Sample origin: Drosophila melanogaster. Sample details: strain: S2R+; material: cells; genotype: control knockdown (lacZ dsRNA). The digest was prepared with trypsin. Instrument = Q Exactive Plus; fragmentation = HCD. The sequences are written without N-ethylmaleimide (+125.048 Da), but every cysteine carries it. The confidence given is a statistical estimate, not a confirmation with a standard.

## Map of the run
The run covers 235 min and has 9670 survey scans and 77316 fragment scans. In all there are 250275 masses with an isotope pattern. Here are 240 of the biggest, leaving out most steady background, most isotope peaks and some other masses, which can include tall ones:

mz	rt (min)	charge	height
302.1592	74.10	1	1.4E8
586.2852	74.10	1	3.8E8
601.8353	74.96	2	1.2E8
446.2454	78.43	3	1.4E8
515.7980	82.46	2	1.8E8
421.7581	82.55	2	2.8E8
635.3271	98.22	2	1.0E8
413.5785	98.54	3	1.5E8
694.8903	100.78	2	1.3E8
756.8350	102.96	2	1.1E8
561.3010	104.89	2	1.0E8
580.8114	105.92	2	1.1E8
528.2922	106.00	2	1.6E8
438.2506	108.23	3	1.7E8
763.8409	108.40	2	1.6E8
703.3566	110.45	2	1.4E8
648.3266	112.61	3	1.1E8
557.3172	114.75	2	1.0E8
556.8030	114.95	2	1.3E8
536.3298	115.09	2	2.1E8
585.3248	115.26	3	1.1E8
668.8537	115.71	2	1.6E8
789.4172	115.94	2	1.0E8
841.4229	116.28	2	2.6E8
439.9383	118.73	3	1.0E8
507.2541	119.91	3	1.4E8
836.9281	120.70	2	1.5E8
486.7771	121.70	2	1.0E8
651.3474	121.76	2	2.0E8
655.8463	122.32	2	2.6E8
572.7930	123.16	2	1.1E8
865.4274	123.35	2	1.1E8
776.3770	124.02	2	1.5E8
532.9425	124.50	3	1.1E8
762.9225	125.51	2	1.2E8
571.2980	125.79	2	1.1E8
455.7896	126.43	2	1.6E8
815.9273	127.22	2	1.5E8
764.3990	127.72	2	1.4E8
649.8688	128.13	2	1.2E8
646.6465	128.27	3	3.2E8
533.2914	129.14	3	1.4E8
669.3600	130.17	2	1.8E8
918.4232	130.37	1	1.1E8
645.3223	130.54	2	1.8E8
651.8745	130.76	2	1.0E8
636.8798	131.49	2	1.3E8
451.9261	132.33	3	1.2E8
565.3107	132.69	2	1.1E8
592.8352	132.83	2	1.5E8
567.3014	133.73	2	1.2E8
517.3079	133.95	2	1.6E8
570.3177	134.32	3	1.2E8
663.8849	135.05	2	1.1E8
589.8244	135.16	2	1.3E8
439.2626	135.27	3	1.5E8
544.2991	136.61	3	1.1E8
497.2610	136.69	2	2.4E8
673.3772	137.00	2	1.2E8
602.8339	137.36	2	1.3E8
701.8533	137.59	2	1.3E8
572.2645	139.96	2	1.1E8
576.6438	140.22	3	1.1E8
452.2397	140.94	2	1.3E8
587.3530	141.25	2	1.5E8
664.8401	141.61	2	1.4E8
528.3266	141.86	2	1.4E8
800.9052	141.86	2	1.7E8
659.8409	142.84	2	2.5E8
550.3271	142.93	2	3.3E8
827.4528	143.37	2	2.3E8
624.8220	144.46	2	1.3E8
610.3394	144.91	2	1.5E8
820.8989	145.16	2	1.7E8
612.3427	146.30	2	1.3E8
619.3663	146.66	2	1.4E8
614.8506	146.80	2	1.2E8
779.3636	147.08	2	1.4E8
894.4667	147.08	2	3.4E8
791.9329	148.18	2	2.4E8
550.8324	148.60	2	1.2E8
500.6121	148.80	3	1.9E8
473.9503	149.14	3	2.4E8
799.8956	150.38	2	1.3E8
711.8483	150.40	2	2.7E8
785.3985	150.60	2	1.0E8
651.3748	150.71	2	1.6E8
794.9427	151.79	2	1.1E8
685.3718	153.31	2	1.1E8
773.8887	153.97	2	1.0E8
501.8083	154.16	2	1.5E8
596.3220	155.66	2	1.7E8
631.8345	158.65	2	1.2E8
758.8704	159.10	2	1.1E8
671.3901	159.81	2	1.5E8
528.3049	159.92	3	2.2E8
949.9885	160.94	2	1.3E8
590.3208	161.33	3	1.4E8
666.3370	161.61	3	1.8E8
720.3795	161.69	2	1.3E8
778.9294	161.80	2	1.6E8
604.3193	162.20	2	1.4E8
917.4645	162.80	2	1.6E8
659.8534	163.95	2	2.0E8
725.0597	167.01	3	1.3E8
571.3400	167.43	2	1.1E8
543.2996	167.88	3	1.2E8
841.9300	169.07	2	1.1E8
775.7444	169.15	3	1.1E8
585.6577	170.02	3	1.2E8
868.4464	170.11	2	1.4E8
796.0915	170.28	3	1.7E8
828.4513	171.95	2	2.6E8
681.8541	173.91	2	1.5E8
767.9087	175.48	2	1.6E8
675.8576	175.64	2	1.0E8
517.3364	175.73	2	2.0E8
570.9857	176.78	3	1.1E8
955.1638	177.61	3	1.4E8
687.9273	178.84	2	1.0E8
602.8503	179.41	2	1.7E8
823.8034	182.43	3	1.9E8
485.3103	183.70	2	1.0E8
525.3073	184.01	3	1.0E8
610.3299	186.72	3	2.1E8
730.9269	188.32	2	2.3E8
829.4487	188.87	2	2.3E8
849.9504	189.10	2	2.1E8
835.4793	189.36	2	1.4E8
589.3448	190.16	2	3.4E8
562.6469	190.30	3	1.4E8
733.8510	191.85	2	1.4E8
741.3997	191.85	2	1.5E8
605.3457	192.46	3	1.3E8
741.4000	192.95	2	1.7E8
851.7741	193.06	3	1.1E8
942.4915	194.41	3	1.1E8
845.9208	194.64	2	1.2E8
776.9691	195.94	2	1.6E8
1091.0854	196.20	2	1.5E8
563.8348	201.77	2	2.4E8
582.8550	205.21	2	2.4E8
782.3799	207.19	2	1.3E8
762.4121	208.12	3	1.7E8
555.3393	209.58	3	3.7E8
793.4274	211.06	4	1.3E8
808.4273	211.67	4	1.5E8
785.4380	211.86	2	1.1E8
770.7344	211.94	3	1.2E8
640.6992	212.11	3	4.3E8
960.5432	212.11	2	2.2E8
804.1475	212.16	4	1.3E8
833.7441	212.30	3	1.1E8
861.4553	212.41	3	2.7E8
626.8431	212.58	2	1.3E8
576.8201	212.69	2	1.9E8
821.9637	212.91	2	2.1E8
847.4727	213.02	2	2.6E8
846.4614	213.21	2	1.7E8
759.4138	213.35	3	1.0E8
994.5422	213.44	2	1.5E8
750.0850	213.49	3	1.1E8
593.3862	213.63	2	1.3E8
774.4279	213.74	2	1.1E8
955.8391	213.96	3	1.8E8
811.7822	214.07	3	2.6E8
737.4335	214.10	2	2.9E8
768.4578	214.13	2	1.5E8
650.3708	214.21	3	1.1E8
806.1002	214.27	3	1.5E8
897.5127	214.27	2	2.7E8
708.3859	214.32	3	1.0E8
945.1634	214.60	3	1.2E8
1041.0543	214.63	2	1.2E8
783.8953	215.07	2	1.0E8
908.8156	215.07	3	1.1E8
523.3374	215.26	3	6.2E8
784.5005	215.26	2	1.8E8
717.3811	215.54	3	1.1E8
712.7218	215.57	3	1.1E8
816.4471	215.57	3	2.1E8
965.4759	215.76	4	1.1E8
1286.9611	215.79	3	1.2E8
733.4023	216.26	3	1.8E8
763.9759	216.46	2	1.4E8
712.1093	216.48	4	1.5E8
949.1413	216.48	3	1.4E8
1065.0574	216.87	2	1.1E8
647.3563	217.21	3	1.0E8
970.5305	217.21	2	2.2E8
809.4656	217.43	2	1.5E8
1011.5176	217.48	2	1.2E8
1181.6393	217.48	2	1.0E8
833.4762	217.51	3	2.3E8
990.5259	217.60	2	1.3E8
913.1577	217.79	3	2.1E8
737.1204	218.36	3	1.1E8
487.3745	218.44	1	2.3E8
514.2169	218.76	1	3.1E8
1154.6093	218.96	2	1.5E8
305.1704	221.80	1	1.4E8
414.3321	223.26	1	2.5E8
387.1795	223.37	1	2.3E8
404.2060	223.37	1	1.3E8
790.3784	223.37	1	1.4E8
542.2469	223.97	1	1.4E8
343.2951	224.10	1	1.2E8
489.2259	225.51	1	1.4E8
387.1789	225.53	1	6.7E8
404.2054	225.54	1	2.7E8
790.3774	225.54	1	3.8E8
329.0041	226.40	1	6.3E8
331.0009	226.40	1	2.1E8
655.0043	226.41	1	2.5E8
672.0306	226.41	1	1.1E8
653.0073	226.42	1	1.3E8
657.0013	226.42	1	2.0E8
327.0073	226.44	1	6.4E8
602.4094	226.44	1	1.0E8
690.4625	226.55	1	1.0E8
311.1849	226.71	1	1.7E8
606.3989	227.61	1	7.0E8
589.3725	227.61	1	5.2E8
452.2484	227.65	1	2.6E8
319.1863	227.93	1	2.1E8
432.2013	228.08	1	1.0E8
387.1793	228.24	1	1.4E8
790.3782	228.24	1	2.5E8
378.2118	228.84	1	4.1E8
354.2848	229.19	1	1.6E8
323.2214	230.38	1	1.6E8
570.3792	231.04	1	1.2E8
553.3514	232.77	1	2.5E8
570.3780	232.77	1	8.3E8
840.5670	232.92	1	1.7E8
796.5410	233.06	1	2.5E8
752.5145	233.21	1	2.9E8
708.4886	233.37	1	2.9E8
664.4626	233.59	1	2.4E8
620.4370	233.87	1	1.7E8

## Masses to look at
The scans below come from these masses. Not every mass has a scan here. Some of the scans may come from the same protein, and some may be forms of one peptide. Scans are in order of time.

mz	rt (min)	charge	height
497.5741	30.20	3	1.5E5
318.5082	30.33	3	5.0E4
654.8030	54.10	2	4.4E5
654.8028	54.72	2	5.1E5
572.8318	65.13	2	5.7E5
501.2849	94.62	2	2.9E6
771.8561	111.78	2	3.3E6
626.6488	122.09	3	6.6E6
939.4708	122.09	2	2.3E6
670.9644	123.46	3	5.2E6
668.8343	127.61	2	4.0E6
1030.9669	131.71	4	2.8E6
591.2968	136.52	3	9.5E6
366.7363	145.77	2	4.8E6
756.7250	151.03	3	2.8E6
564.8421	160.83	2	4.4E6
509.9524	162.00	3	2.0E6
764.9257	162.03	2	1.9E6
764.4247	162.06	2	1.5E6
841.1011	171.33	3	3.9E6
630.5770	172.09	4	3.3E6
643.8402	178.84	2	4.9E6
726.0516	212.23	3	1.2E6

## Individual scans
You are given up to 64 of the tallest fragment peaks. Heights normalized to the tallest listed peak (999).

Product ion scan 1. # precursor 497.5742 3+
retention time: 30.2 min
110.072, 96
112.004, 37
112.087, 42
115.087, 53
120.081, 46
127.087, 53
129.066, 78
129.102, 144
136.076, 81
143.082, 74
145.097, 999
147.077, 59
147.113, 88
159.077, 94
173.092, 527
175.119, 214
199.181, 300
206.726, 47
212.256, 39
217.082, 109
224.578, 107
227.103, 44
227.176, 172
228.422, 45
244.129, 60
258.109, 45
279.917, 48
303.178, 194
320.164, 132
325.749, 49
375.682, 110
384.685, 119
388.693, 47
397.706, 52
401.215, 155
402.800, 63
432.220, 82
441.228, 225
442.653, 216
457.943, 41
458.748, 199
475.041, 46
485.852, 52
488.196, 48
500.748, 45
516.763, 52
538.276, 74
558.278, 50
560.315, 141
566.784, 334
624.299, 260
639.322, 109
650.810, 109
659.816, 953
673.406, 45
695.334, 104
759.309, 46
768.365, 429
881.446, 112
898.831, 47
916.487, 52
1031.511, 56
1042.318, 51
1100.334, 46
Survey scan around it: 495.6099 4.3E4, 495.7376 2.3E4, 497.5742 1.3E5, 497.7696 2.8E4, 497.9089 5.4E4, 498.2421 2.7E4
Best match: TAADTDENLKEQR (high, 99%)
Labelled peaks: a2 145.10, y11²⁺ 659.82, b2 173.09, y9²⁺ 566.78, y10²⁺ 624.30, y1 175.12, y7²⁺ 458.75, y2 303.18, y4 560.32, internal DT 217.08, y11-H2O²⁺ 650.81, y12²⁺ 695.33, y3 432.22, internal AA 143.08, b3 244.13, y8 1031.51, internal AA-CO 115.09, y7 916.49, internal EQ 258.11, y5 673.41, imm(R-NH3) 112.09
Probably co-isolated: ILETHPER/2 at m/z 497.77, with b2 227.18, y3 401.22, y4 538.28, y5 639.32, y6 768.37, y7 881.45

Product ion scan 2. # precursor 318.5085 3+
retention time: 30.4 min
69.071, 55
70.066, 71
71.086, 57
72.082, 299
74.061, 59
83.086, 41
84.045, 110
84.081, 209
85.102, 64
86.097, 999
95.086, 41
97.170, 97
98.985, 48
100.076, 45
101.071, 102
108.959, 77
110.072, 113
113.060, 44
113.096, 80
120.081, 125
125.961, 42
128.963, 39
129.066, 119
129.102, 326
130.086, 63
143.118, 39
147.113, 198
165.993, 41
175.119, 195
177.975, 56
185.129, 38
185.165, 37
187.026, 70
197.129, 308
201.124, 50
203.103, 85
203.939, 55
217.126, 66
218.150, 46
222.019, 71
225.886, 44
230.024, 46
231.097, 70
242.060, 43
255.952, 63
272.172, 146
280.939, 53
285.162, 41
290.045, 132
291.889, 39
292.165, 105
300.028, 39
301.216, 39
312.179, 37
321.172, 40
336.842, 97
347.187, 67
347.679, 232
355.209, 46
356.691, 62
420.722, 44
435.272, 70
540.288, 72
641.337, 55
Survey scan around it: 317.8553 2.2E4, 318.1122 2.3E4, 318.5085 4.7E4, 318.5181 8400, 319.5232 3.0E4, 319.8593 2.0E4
Best match: LGAATEVHR (fairly high, 90%)
Labelled peaks: imm(L/I) 86.10, imm(V) 72.08, y1 175.12, imm(H) 110.07, imm(E-H2O) 84.05, y4 540.29, y6²⁺ 356.69, imm(T) 74.06, y5 641.34, y8²⁺ 420.72, y5²⁺ 321.17, a2 143.12, y2 312.18

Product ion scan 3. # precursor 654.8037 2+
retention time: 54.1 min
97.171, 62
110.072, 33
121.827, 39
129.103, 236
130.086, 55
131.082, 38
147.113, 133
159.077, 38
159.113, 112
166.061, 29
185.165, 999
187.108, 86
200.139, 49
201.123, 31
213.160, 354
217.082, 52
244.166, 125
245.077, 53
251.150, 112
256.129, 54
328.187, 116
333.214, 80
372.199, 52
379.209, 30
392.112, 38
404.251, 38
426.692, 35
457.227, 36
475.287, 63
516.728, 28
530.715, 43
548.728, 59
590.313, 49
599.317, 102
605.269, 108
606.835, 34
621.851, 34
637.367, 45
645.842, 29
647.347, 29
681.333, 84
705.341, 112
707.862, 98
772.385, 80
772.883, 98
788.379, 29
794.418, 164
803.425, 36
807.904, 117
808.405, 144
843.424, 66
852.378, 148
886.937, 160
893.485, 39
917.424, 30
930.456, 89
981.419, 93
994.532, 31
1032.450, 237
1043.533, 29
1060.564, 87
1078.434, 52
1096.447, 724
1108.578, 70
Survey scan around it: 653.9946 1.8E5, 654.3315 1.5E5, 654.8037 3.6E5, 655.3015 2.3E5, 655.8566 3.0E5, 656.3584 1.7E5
Best match: VIDEM(ox)DDAASVK (high, 99%)
Labelled peaks: a2 185.17, y10 1096.45, b2 213.16, y10-CH4SO 1032.45, y1-H2O 129.10, y8 852.38, y1 147.11, b3 328.19, y7 705.34, internal SV-CO 159.11, y11²⁺ 605.27, y9 981.42, internal SV 187.11, y3 333.21, y5 475.29, y10²⁺ 548.73, y1-NH3 130.09, internal DE 245.08, internal DE-CO 217.08, y10-H2O 1078.43, y6 590.31, internal DEM(ox) 392.11, internal AS-CO 131.08, internal AS 159.08, y4 404.25, b4 457.23, y8²⁺ 426.69, y9-CH4SO 917.42, y8-CH4SO 788.38, y10-CH4SO²⁺ 516.73

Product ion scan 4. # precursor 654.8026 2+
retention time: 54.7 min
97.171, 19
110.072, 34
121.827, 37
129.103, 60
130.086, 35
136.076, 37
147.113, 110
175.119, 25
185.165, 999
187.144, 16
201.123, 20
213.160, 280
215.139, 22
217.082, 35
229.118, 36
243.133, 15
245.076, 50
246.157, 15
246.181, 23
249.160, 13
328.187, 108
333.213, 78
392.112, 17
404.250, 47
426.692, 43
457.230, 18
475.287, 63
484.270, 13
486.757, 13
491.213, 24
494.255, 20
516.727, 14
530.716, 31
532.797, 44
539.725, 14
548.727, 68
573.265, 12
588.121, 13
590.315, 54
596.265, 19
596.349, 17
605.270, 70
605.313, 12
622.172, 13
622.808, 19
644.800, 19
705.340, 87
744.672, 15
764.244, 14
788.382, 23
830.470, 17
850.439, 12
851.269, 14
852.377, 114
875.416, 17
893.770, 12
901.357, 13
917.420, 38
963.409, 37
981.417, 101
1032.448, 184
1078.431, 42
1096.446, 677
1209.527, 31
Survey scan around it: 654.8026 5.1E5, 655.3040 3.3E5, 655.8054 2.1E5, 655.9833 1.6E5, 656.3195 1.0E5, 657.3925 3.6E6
The same precursor as scan 3. Shared peaks include that scan's y6, y7, y8, y8²⁺, y9, y10, y10²⁺ and y11²⁺.
Best match: VIDEM(ox)DDAASVK (high, 99%)
Labelled peaks: a2 185.17, y10 1096.45, b2 213.16, y10-CH4SO 1032.45, y8 852.38, y1 147.11, b3 328.19, y9 981.42, y7 705.34, y3 333.21, y11²⁺ 605.27, y10²⁺ 548.73, y5 475.29, y1-H2O 129.10, y6 590.32, internal DE 245.08, y4 404.25, y8²⁺ 426.69, y10-H2O 1078.43, y9-CH4SO 917.42, y9-H2O 963.41, internal ID 229.12, internal DE-CO 217.08, y1-NH3 130.09, y11 1209.53, y9²⁺ 491.21, y2 246.18, y8-CH4SO 788.38, internal ID-CO 201.12, y11-H2O²⁺ 596.27, p-CH4SO²⁺ 622.81, b4 457.23, internal DEM(ox) 392.11, y10-H2O²⁺ 539.73, y10-CH4SO²⁺ 516.73

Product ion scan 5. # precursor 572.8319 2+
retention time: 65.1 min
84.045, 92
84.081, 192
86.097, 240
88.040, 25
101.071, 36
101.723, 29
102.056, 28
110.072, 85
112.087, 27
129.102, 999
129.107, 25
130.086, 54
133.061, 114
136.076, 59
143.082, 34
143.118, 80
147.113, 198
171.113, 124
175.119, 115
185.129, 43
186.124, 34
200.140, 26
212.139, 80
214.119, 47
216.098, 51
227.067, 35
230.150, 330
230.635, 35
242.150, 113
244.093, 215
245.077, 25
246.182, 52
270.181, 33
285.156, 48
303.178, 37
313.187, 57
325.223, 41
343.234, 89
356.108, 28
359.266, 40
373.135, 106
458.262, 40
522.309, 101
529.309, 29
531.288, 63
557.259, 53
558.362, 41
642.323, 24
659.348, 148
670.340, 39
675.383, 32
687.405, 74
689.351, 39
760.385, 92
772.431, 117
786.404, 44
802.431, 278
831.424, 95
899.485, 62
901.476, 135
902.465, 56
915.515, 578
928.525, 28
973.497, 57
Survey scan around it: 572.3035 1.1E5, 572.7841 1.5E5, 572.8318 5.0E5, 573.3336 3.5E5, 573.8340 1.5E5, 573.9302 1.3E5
Best match: TKLDEAQIVK (high, 99%)
Labelled peaks: y1-H2O 129.10, y8 915.52, b2 230.15, y7 802.43, imm(L/I) 86.10, y1 147.11, imm(K-NH3) 84.08, y9²⁺ 522.31, imm(E-H2O) 84.05, b3 343.23, b2-H2O 212.14, y6 687.41, b8 899.49, internal AQI 313.19, y1-NH3 130.09, y2 246.18, b7 786.40, b3-H2O 325.22, y5 558.36, y3 359.27, b4 458.26, imm(Q) 101.07, imm(E) 102.06, imm(D) 88.04

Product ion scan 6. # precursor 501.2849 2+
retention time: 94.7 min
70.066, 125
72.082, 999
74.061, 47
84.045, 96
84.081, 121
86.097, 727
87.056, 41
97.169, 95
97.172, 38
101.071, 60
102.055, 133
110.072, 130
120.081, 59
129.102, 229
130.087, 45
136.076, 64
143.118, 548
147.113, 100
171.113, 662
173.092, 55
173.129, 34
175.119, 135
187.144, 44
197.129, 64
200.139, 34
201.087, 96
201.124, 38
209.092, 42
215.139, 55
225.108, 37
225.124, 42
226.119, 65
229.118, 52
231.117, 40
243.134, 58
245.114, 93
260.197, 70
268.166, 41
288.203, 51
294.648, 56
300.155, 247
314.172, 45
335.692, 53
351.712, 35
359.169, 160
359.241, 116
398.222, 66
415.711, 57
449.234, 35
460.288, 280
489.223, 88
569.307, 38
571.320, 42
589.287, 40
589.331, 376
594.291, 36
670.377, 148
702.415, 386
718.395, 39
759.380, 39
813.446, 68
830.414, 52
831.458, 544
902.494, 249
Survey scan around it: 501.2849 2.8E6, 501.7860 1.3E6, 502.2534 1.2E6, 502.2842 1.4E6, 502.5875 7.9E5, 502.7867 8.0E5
Best match: VAELETALR (high, 99%)
Labelled peaks: imm(V) 72.08, imm(L/I) 86.10, b2 171.11, a2 143.12, y7 831.46, y6 702.42, y5 589.33, y4 460.29, y8 902.49, b3 300.16, y1 175.12, imm(E) 102.06, y3 359.24, internal AE 201.09, imm(E-H2O) 84.05, y7-H2O 813.45, internal EL 243.13, internal EL-CO 215.14, internal TA 173.09, y2 288.20, imm(T) 74.06, internal AEL 314.17, y5-H2O 571.32, internal EL-H2O 225.12, y6²⁺ 351.71

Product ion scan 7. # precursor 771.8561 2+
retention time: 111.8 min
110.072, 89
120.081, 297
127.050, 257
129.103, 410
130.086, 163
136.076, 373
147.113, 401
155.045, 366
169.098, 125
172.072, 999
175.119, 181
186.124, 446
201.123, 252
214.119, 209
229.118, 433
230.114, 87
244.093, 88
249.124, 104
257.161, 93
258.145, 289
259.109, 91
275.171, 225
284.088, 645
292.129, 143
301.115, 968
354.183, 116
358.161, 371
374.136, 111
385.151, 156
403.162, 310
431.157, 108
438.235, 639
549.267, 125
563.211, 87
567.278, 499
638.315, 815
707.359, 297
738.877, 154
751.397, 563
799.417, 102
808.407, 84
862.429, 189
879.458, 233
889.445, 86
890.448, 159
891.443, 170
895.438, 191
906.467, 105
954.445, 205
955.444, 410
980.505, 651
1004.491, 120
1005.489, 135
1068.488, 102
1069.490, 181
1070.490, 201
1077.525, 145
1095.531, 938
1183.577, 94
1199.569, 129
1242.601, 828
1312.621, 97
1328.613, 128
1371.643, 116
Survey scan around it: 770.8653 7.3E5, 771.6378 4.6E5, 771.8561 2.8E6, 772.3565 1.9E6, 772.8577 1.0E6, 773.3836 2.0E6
Best match: GNEFDTQLAEYQK (high, 99%)
Labelled peaks: b2 172.07, b3 301.12, y9 1095.53, y10 1242.60, y5 638.32, y8 980.51, b3-NH3 284.09, y3 438.24, y6 751.40, y4 567.28, y1-H2O 129.10, y1 147.11, imm(Y) 136.08, b2-NH3 155.05, imm(F) 120.08, y2-NH3 258.15, y7 879.46, y2 275.17, y7-NH3 862.43, y1-NH3 130.09, y9-H2O 1077.53, internal YQ 292.13, y4-H2O 549.27, y11 1371.64, b4-NH3 431.16, y2-H2O 257.16, internal NE 244.09, b5 563.21, internal TQ 230.11

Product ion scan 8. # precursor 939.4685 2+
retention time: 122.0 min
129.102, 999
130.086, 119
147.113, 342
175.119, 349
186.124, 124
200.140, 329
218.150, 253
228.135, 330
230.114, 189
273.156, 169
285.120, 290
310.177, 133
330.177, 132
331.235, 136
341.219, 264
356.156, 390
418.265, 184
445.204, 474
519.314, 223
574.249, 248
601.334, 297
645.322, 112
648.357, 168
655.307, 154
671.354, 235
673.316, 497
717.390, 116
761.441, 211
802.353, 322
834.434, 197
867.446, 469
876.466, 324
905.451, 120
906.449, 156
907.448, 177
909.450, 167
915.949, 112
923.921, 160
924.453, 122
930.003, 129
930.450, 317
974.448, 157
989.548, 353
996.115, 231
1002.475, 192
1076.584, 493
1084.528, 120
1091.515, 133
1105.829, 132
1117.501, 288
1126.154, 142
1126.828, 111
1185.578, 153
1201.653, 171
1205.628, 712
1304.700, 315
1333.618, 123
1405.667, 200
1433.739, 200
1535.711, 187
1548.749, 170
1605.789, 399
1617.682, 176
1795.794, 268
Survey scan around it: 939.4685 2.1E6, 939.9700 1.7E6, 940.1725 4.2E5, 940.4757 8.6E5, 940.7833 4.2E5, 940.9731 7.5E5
Best match: SGKGDEVESLDIETSLAK (high, 99%)
Labelled peaks: y1-H2O 129.10, y11 1205.63, b7 673.32, y10 1076.58, b5 445.20, y16²⁺ 867.45, y15 1605.79, y9 989.55, y1 147.11, y2-H2O 200.14, y8 876.47, b8 802.35, y12 1304.70, b11 1117.50, y2 218.15, b6 574.25, y5 519.31, y7 761.44, y13 1433.74, b10 1002.48, y4 418.27, b3 273.16, y6 648.36, b7-H2O 655.31, y3 331.24, b4 330.18, internal GK 186.12, y1-NH3 130.09, a7 645.32

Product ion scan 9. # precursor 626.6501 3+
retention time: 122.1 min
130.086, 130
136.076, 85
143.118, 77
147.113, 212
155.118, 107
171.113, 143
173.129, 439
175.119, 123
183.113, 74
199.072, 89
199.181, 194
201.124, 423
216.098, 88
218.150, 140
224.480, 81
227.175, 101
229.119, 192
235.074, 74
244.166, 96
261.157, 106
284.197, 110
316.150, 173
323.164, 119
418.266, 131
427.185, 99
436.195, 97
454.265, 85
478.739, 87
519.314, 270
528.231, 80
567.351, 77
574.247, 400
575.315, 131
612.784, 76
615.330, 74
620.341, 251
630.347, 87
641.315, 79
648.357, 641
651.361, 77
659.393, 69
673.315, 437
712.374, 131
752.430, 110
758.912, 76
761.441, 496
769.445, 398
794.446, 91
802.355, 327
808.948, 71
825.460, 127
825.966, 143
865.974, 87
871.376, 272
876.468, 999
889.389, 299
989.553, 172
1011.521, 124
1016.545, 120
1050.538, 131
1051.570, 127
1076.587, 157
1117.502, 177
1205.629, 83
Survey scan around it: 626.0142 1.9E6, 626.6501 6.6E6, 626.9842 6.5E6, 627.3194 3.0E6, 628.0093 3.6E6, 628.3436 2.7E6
The same neutral mass as scan 8, at another charge and at about the same time. Recurring here: scan 8's y4, y5, y6, y7, y8, y9, y10 and y11.
Best match: SGKGDEVESLDIETSLAK (high, 99%)
Labelled peaks: y8 876.47, y6 648.36, y7 761.44, b7 673.32, y2-NH3 201.12, b6 574.25, b8 802.36, b9 889.39, b9-H2O 871.38, y5 519.31, y1 147.11, internal EV 229.12, b11 1117.50, internal VES 316.15, y9 989.55, y10 1076.59, y2 218.15, y4 418.27, y1-NH3 130.09, b9-H2O²⁺ 436.20, y6-H2O 630.35, y11 1205.63

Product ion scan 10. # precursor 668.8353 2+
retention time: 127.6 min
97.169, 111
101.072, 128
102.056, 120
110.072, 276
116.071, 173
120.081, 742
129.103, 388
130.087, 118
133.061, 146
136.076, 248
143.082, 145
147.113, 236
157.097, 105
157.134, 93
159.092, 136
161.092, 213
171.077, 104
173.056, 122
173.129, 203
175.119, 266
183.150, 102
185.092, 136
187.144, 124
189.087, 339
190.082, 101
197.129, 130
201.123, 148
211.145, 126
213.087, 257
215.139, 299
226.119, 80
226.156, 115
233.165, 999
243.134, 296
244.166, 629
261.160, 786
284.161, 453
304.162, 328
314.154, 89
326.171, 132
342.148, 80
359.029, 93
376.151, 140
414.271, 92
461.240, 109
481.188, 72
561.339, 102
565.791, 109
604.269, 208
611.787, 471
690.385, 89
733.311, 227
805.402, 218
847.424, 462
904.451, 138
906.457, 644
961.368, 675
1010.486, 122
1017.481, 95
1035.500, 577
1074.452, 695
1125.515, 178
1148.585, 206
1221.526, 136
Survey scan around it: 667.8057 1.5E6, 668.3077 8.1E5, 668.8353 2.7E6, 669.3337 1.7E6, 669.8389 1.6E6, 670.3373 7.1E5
Best match: STIETDEFGLPK (high, 99%)
Labelled peaks: imm(F) 120.08, y8 906.46, y2 244.17, y9 1035.50, b3-H2O 284.16, y1-H2O 129.10, b2 189.09, y1 147.11, y7 805.40, a2 161.09, y10 1148.59, imm(E) 102.06, y1-NH3 130.09, y2-H2O 226.16, y10-H2O²⁺ 565.79, b2-H2O 171.08, y5 561.34, y9-H2O 1017.48, y4 414.27, y6 690.39
Probably co-isolated: IFLCEANDER/2 at m/z 667.81, with y1 175.12, b2 261.16, y2 304.16, y5 604.27, y6 733.31, y7 961.37, y8 1074.45, y9 1221.53

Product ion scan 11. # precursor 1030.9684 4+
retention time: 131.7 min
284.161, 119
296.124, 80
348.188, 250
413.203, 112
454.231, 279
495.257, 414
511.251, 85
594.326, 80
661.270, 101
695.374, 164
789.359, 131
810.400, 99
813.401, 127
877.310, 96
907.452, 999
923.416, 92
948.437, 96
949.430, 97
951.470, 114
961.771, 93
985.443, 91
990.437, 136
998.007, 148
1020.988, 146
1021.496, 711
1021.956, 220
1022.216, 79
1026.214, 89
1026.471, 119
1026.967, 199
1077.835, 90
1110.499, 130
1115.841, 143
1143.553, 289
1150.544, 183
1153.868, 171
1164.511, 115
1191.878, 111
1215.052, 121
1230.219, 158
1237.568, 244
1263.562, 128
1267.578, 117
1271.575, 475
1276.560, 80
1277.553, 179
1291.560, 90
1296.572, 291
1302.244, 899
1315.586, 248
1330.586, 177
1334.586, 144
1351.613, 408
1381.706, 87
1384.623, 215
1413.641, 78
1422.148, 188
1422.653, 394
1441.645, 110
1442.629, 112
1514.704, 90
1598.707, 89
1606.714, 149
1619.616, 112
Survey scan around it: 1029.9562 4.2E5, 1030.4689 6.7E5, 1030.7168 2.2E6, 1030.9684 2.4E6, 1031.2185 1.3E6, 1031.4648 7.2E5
Best match: ITSEDDIDSDGKPEESDVRPLENPENSENPDTVFSNK at M+2 (high, 99%)
Labelled peaks: y8 907.45, y35³⁺ 1302.24, y9 1021.50, b23²⁺ 1271.58, y4 495.26, y12 1351.61, y25²⁺ 13C 1422.65, y20²⁺ 1143.55, y8²⁺ 454.23, y3 348.19, y11 1237.57, b25²⁺ 1384.62, y25²⁺ 1422.15, y10 1150.54, b12 13C 1277.55, y6 695.37, y33³⁺ 1230.22, b29²⁺ 1606.71, y12-NH3 1334.59, y30³⁺ 1115.84, b27³⁺ 990.44, y14²⁺ 789.36, b3-H2O 284.16, p-NH3⁴⁺ 13C 1026.47, b4-H2O 413.20, y32³⁺ 1191.88, b26²⁺ 1441.65, b6 661.27, y7 810.40, y25³⁺ 948.44, b25³⁺ 923.42, y27²⁺ 1514.70, p-NH3⁴⁺ 1026.21, y9²⁺ 511.25, y5 594.33, b12 1276.56, y25-NH3²⁺ 1413.64

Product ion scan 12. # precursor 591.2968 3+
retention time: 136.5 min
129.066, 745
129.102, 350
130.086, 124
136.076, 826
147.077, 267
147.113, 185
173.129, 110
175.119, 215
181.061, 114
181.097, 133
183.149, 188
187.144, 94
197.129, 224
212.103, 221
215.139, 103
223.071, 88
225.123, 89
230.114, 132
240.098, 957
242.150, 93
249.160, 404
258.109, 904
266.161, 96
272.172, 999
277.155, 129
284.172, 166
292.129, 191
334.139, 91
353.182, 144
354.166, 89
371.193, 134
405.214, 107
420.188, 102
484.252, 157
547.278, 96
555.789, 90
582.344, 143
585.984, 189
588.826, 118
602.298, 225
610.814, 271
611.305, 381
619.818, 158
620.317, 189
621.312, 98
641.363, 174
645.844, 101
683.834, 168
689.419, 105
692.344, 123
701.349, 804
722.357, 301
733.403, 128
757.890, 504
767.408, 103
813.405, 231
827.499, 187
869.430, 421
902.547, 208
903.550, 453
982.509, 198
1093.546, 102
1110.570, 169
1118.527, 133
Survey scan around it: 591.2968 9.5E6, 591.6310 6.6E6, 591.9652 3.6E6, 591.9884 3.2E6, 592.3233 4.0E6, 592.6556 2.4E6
Best match: unassigned

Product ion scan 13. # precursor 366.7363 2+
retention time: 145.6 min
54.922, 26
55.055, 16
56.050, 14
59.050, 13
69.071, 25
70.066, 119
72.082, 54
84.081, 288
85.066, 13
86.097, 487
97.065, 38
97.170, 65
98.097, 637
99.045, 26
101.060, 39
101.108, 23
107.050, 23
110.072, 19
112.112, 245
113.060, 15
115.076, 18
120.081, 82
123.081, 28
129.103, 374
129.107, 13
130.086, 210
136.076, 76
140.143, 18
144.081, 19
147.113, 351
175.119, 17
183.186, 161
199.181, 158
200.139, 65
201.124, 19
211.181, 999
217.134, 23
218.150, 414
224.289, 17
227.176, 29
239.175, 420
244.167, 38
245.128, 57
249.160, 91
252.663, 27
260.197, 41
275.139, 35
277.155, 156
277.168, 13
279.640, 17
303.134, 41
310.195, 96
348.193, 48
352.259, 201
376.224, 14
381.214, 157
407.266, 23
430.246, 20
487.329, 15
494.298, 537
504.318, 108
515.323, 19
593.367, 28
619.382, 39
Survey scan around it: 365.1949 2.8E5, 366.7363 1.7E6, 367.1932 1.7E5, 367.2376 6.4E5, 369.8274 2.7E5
Best match: no peptide assigned

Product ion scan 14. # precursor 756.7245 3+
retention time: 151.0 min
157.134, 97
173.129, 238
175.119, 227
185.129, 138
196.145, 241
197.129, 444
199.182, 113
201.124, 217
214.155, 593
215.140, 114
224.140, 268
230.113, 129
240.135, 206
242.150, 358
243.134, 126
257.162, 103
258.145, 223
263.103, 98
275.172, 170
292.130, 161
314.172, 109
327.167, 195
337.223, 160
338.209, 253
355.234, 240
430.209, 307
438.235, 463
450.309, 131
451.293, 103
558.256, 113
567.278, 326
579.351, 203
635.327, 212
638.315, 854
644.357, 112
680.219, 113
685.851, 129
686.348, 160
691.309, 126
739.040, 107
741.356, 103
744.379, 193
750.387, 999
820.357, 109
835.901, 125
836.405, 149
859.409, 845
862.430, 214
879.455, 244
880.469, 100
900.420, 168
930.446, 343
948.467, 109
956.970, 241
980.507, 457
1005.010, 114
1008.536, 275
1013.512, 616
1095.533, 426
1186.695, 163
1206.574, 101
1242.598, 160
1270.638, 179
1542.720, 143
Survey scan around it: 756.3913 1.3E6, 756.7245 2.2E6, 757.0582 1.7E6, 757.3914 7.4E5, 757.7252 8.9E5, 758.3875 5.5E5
Best match: QLLLEKGNEFDTQLAEYQK at M+1 (high, 99%)
Labelled peaks: p-H2O³⁺ 750.39, y5 638.32, y17²⁺ 1013.51, a2 214.16, y3 438.24, y8 980.51, y9 1095.53, b2 242.15, y4 567.28, b9-NH3 1008.54, b2-H2O 224.14, b3-NH3 338.21, y7 879.46, y16²⁺ 956.97, b3 355.23, y2-NH3 258.15, y7-NH3 862.43, b11-H2O²⁺ 635.33, b5-H2O 579.35, b11-NH3 1270.64, y2 275.17, y15²⁺ 900.42, internal YQ 292.13, b3-H2O 337.22, y10 1242.60, b12-NH3²⁺ 686.35, y14²⁺ 13C 836.41, y13 1542.72, internal LA 185.13, b4-H2O 450.31, internal TQ 230.11, b12-H2O²⁺ 685.85, internal LE 243.13, y14²⁺ 835.90, internal LE-CO 215.14, internal LAE 314.17, b4-NH3 451.29, y2-H2O 257.16, internal FD 263.10, internal LA-CO 157.13

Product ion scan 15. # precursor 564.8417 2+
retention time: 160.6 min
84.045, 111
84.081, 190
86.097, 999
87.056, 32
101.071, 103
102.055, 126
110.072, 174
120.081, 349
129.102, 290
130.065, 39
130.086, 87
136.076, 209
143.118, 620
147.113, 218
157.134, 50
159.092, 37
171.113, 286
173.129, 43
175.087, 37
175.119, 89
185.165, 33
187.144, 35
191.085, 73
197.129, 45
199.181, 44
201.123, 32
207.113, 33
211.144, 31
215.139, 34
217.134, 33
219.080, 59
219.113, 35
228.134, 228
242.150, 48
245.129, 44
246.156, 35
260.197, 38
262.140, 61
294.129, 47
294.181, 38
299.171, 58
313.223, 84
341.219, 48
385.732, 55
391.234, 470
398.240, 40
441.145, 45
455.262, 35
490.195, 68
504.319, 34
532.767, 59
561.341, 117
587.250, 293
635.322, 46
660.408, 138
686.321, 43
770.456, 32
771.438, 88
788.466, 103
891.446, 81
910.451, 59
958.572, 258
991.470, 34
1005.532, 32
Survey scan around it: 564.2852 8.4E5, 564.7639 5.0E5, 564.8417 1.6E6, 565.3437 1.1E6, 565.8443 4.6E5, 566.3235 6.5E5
Best match: AVGLQVGIPFK (high, 99%)
Labelled peaks: imm(L/I) 86.10, a2 143.12, y3 391.23, imm(F) 120.08, y1-H2O 129.10, b2 171.11, y9 958.57, b3 228.13, y1 147.11, imm(K-NH3) 84.08, y6 660.41, y5 561.34, imm(Q-NH3) 84.05, y7 788.47, imm(Q) 101.07, y7-NH3 771.44, y1-NH3 130.09, a4 313.22, internal GLQ 299.17, internal LQ 242.15, b4 341.22, internal PF 245.13, internal VGLQ 398.24, y2 294.18, y4 504.32, internal PF-CO 217.13, internal IP 211.14

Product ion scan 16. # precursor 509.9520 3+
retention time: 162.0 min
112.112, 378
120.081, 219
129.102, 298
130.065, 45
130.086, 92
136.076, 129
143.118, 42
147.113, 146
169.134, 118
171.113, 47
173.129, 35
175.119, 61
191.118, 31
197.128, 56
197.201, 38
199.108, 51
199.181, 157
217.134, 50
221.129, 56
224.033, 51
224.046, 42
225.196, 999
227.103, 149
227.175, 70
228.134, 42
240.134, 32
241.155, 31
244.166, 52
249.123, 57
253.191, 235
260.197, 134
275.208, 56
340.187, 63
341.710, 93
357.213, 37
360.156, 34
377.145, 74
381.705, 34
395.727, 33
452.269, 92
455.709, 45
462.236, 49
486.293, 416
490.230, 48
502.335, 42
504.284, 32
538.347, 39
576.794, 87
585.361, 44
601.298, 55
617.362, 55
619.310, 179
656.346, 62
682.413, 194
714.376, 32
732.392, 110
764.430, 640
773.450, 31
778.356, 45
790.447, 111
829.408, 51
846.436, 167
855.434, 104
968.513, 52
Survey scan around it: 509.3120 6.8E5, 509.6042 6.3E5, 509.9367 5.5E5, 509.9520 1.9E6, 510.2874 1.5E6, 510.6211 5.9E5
Best match: KLDFDLNPVPEIK (high, 99%)
Labelled peaks: p²⁺ 764.43, y4 486.29, y1-H2O 129.10, imm(F) 120.08, y6 682.41, b5 619.31, b7 846.44, y1 147.11, y2 260.20, b6 732.39, y6²⁺ 341.71, y1-NH3 130.09, b3-NH3 340.19, b5-H2O 601.30, b7-NH3 829.41, internal FDLN 490.23, y5 585.36, b3 357.21, b4 504.28, b6-H2O 714.38

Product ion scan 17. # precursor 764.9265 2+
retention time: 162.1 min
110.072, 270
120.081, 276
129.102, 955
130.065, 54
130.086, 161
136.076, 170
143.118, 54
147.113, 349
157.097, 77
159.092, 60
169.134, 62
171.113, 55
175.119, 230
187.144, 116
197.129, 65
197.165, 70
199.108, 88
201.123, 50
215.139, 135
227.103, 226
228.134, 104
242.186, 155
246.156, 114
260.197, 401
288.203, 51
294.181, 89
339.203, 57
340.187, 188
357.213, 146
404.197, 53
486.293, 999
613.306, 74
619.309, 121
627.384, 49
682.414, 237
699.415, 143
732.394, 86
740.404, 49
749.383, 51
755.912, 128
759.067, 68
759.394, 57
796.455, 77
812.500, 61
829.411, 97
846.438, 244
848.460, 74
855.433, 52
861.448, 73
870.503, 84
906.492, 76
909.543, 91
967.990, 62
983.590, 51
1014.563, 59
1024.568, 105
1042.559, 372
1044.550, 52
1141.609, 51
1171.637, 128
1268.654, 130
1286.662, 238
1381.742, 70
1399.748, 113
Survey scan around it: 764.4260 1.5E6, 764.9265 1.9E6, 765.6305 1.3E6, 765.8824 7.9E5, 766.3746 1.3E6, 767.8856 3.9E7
Best match: KLDFDLNPVPEIK at M+1 (high, 99%)
Labelled peaks: y4 486.29, y1-H2O 129.10, y2 260.20, b9 1042.56, y1 147.11, imm(F) 120.08, b7 846.44, y11 1286.66, y6 682.41, internal PE 227.10, b3-NH3 340.19, y1-NH3 130.09, b2 242.19, b3 357.21, b11 1268.65, y10 1171.64, p-NH3²⁺ 755.91, b5 619.31, y12 1399.75, y9 1024.57, internal LN 228.13, b7-NH3 829.41, y8 909.54, internal PVP 294.18, internal PE-CO 199.11, b6 732.39, y7 796.46, b12 1381.74, internal PV 197.13, internal PV-CO 169.13, a9 1014.56, b3-H2O 339.20

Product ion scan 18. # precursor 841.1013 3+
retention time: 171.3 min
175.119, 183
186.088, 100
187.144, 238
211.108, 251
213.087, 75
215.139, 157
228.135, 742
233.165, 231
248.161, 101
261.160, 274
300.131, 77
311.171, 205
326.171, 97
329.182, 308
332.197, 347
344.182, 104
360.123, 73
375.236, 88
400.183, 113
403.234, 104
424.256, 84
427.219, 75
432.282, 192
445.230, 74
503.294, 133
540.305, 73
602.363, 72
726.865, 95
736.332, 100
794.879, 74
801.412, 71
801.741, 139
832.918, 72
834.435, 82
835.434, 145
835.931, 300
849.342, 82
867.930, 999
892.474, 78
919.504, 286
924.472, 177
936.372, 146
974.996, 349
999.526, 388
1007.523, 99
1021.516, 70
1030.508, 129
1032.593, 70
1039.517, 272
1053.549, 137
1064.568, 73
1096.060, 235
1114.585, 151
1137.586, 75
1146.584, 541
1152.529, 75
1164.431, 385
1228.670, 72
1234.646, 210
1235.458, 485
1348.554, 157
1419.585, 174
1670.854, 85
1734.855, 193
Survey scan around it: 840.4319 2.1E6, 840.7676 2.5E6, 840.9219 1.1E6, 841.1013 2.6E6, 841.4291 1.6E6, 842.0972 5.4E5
Best match: VQTLETLPM(ox)DFTKPHAFDALTK at M+2 (fairly high, 90%)
Labelled peaks: y15²⁺ 867.93, b2 228.14, y20²⁺ 1146.58, y9 999.53, y17²⁺ 975.00, b3 329.18, y15-CH4SO²⁺ 835.93, y18²⁺ 1039.52, b2-NH3 211.11, internal TL-CO 187.14, y19²⁺ 1096.06, b3-H2O 311.17, y15 1734.86, y4 432.28, y16²⁺ 924.47, internal TL 215.14, y20-CH4SO²⁺ 1114.59, y18-H2O²⁺ 1030.51, internal TLE 344.18, y2 248.16, internal PM(ox)DFTK 736.33, y18-CH4SO²⁺ 1007.52, internal TLE-H2O 326.17, y15-CH4SO 1670.85, b4-H2O 424.26, p-H2O³⁺ 834.44, y16-CH4SO²⁺ 892.47, y20-H2O²⁺ 1137.59, internal TLET 445.23, internal PM(ox)D 360.12, y11 1228.67

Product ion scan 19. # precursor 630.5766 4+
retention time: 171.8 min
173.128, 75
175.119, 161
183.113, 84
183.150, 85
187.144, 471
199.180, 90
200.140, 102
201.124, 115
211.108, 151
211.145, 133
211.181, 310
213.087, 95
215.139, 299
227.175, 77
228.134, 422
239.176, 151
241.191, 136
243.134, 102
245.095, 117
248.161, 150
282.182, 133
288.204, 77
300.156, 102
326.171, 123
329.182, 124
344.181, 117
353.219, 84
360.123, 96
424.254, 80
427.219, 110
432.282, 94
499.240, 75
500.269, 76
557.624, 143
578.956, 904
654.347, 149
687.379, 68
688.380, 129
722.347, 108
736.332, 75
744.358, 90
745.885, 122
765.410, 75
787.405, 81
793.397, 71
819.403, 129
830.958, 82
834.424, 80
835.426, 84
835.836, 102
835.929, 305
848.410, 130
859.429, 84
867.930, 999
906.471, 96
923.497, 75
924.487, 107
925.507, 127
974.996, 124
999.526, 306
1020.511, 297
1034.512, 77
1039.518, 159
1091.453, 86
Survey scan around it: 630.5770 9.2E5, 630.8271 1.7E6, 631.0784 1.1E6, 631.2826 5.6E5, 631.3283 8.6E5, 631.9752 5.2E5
Best match: VQTLETLPM(ox)DFTKPHAFDALTK (high, 99%)
Labelled peaks: y15²⁺ 867.93, y15³⁺ 578.96, internal TL-CO 187.14, b2 228.13, y9 999.53, y15-CH4SO²⁺ 835.93, internal TL 215.14, y18²⁺ 1039.52, b2-NH3 211.11, y2 248.16, b6-H2O 654.35, internal LP 211.15, y14²⁺ 819.40, y17²⁺ 975.00, b3 329.18, internal TLE-H2O 326.17, y13²⁺ 745.89, internal PM(ox) 245.10, internal TLE 344.18, a2 200.14, internal LE 243.13, internal DAL 300.16, internal PM(ox)D 360.12, y4 432.28, internal LP-CO 183.15, y14-CH4SO²⁺ 787.41, b4-H2O 424.25, y9²⁺ 500.27, y7 765.41, internal PM(ox)DFTK 736.33

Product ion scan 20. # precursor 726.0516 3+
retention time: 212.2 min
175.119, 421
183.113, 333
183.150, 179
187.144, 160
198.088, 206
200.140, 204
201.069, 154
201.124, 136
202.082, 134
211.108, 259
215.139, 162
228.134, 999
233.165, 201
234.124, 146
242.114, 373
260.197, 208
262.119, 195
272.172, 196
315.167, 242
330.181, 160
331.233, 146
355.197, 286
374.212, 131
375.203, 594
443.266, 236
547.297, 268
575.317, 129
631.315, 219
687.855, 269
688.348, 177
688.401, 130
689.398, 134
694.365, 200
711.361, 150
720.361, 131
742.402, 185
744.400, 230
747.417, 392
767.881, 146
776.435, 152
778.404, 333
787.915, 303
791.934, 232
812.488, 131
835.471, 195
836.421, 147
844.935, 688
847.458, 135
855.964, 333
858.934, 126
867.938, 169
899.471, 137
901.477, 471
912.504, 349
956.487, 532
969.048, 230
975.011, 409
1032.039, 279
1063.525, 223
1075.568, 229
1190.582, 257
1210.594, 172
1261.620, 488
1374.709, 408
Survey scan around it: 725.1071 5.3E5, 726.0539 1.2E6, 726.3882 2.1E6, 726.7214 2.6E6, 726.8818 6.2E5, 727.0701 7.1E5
Best match: INFLNSIIADMQQKNDALK (high, 99%)
Labelled peaks: b2 228.13, y15²⁺ 844.94, b3 375.20, y11 1261.62, y16²⁺ 901.48, y17²⁺ 975.01, y12 1374.71, internal SI-H2O 183.11, y14²⁺ 787.92, y18²⁺ 1032.04, y12²⁺ 687.86, b2-NH3 211.11, y10 1190.58, internal LNS 315.17, y13²⁺ 744.40, y11²⁺ 631.32, y2 260.20, a2 200.14, internal NF 262.12, y15-NH3²⁺ 836.42, internal NF-CO 234.12, y3 331.23, internal SI 201.12, internal NS 202.08, y6 688.40

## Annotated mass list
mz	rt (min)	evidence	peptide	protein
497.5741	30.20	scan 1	TAADTDENLKEQR	wde
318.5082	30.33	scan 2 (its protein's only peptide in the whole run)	LGAATEVHR	Rs1 (rests on one peptide)
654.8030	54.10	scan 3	VIDEM(ox)DDAASVK	CLIP-190
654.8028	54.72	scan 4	VIDEM(ox)DDAASVK	CLIP-190
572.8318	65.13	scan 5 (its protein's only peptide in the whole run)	TKLDEAQIVK	wdp (rests on one peptide)
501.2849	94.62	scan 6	VAELETALR	CLIP-190
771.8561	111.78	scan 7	GNEFDTQLAEYQK	CLIP-190
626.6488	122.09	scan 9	SGKGDEVESLDIETSLAK	CLIP-190
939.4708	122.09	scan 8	SGKGDEVESLDIETSLAK	CLIP-190
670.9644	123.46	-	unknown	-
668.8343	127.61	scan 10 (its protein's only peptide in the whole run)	STIETDEFGLPK	Vps60 (rests on one peptide)
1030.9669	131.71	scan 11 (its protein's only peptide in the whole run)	ITSEDDIDSDGKPEESDVRPLENPENSENPDTVFSNK at M+2	wdp (rests on one peptide)
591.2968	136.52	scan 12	unknown	-
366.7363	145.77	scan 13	unknown	-
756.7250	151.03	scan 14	QLLLEKGNEFDTQLAEYQK at M+1	CLIP-190
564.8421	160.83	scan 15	AVGLQVGIPFK	wde
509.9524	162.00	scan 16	KLDFDLNPVPEIK	wde
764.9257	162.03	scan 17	KLDFDLNPVPEIK at M+1	wde
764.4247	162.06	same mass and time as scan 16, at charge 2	KLDFDLNPVPEIK	wde
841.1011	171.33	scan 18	VQTLETLPM(ox)DFTKPHAFDALTK at M+2	CLIP-190
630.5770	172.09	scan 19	VQTLETLPM(ox)DFTKPHAFDALTK	CLIP-190
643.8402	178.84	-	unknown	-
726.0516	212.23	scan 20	INFLNSIIADMQQKNDALK	CLIP-190

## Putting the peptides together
- Scans 1, 15, 16 and 17: 3 peptides of BcDNA.LD26050 (wde, Q7KMH9). These scans cover residues 125-137, 802-814 and 916-926 of its 1420 residues.
- Scans 3, 4, 6, 7, 8, 9, 14, 18, 19 and 20: 7 peptides of Restin homolog (CLIP-190, Q9VJE5). These scans cover residues 1461-1491, 1502-1510, 1555-1591 and 1594-1615 of its 1690 residues.
- Scans 5 and 11: 2 peptides of Protein windpipe (wdp, Q9W266). These scans cover residues 351-387 and 525-534 of its 677 residues.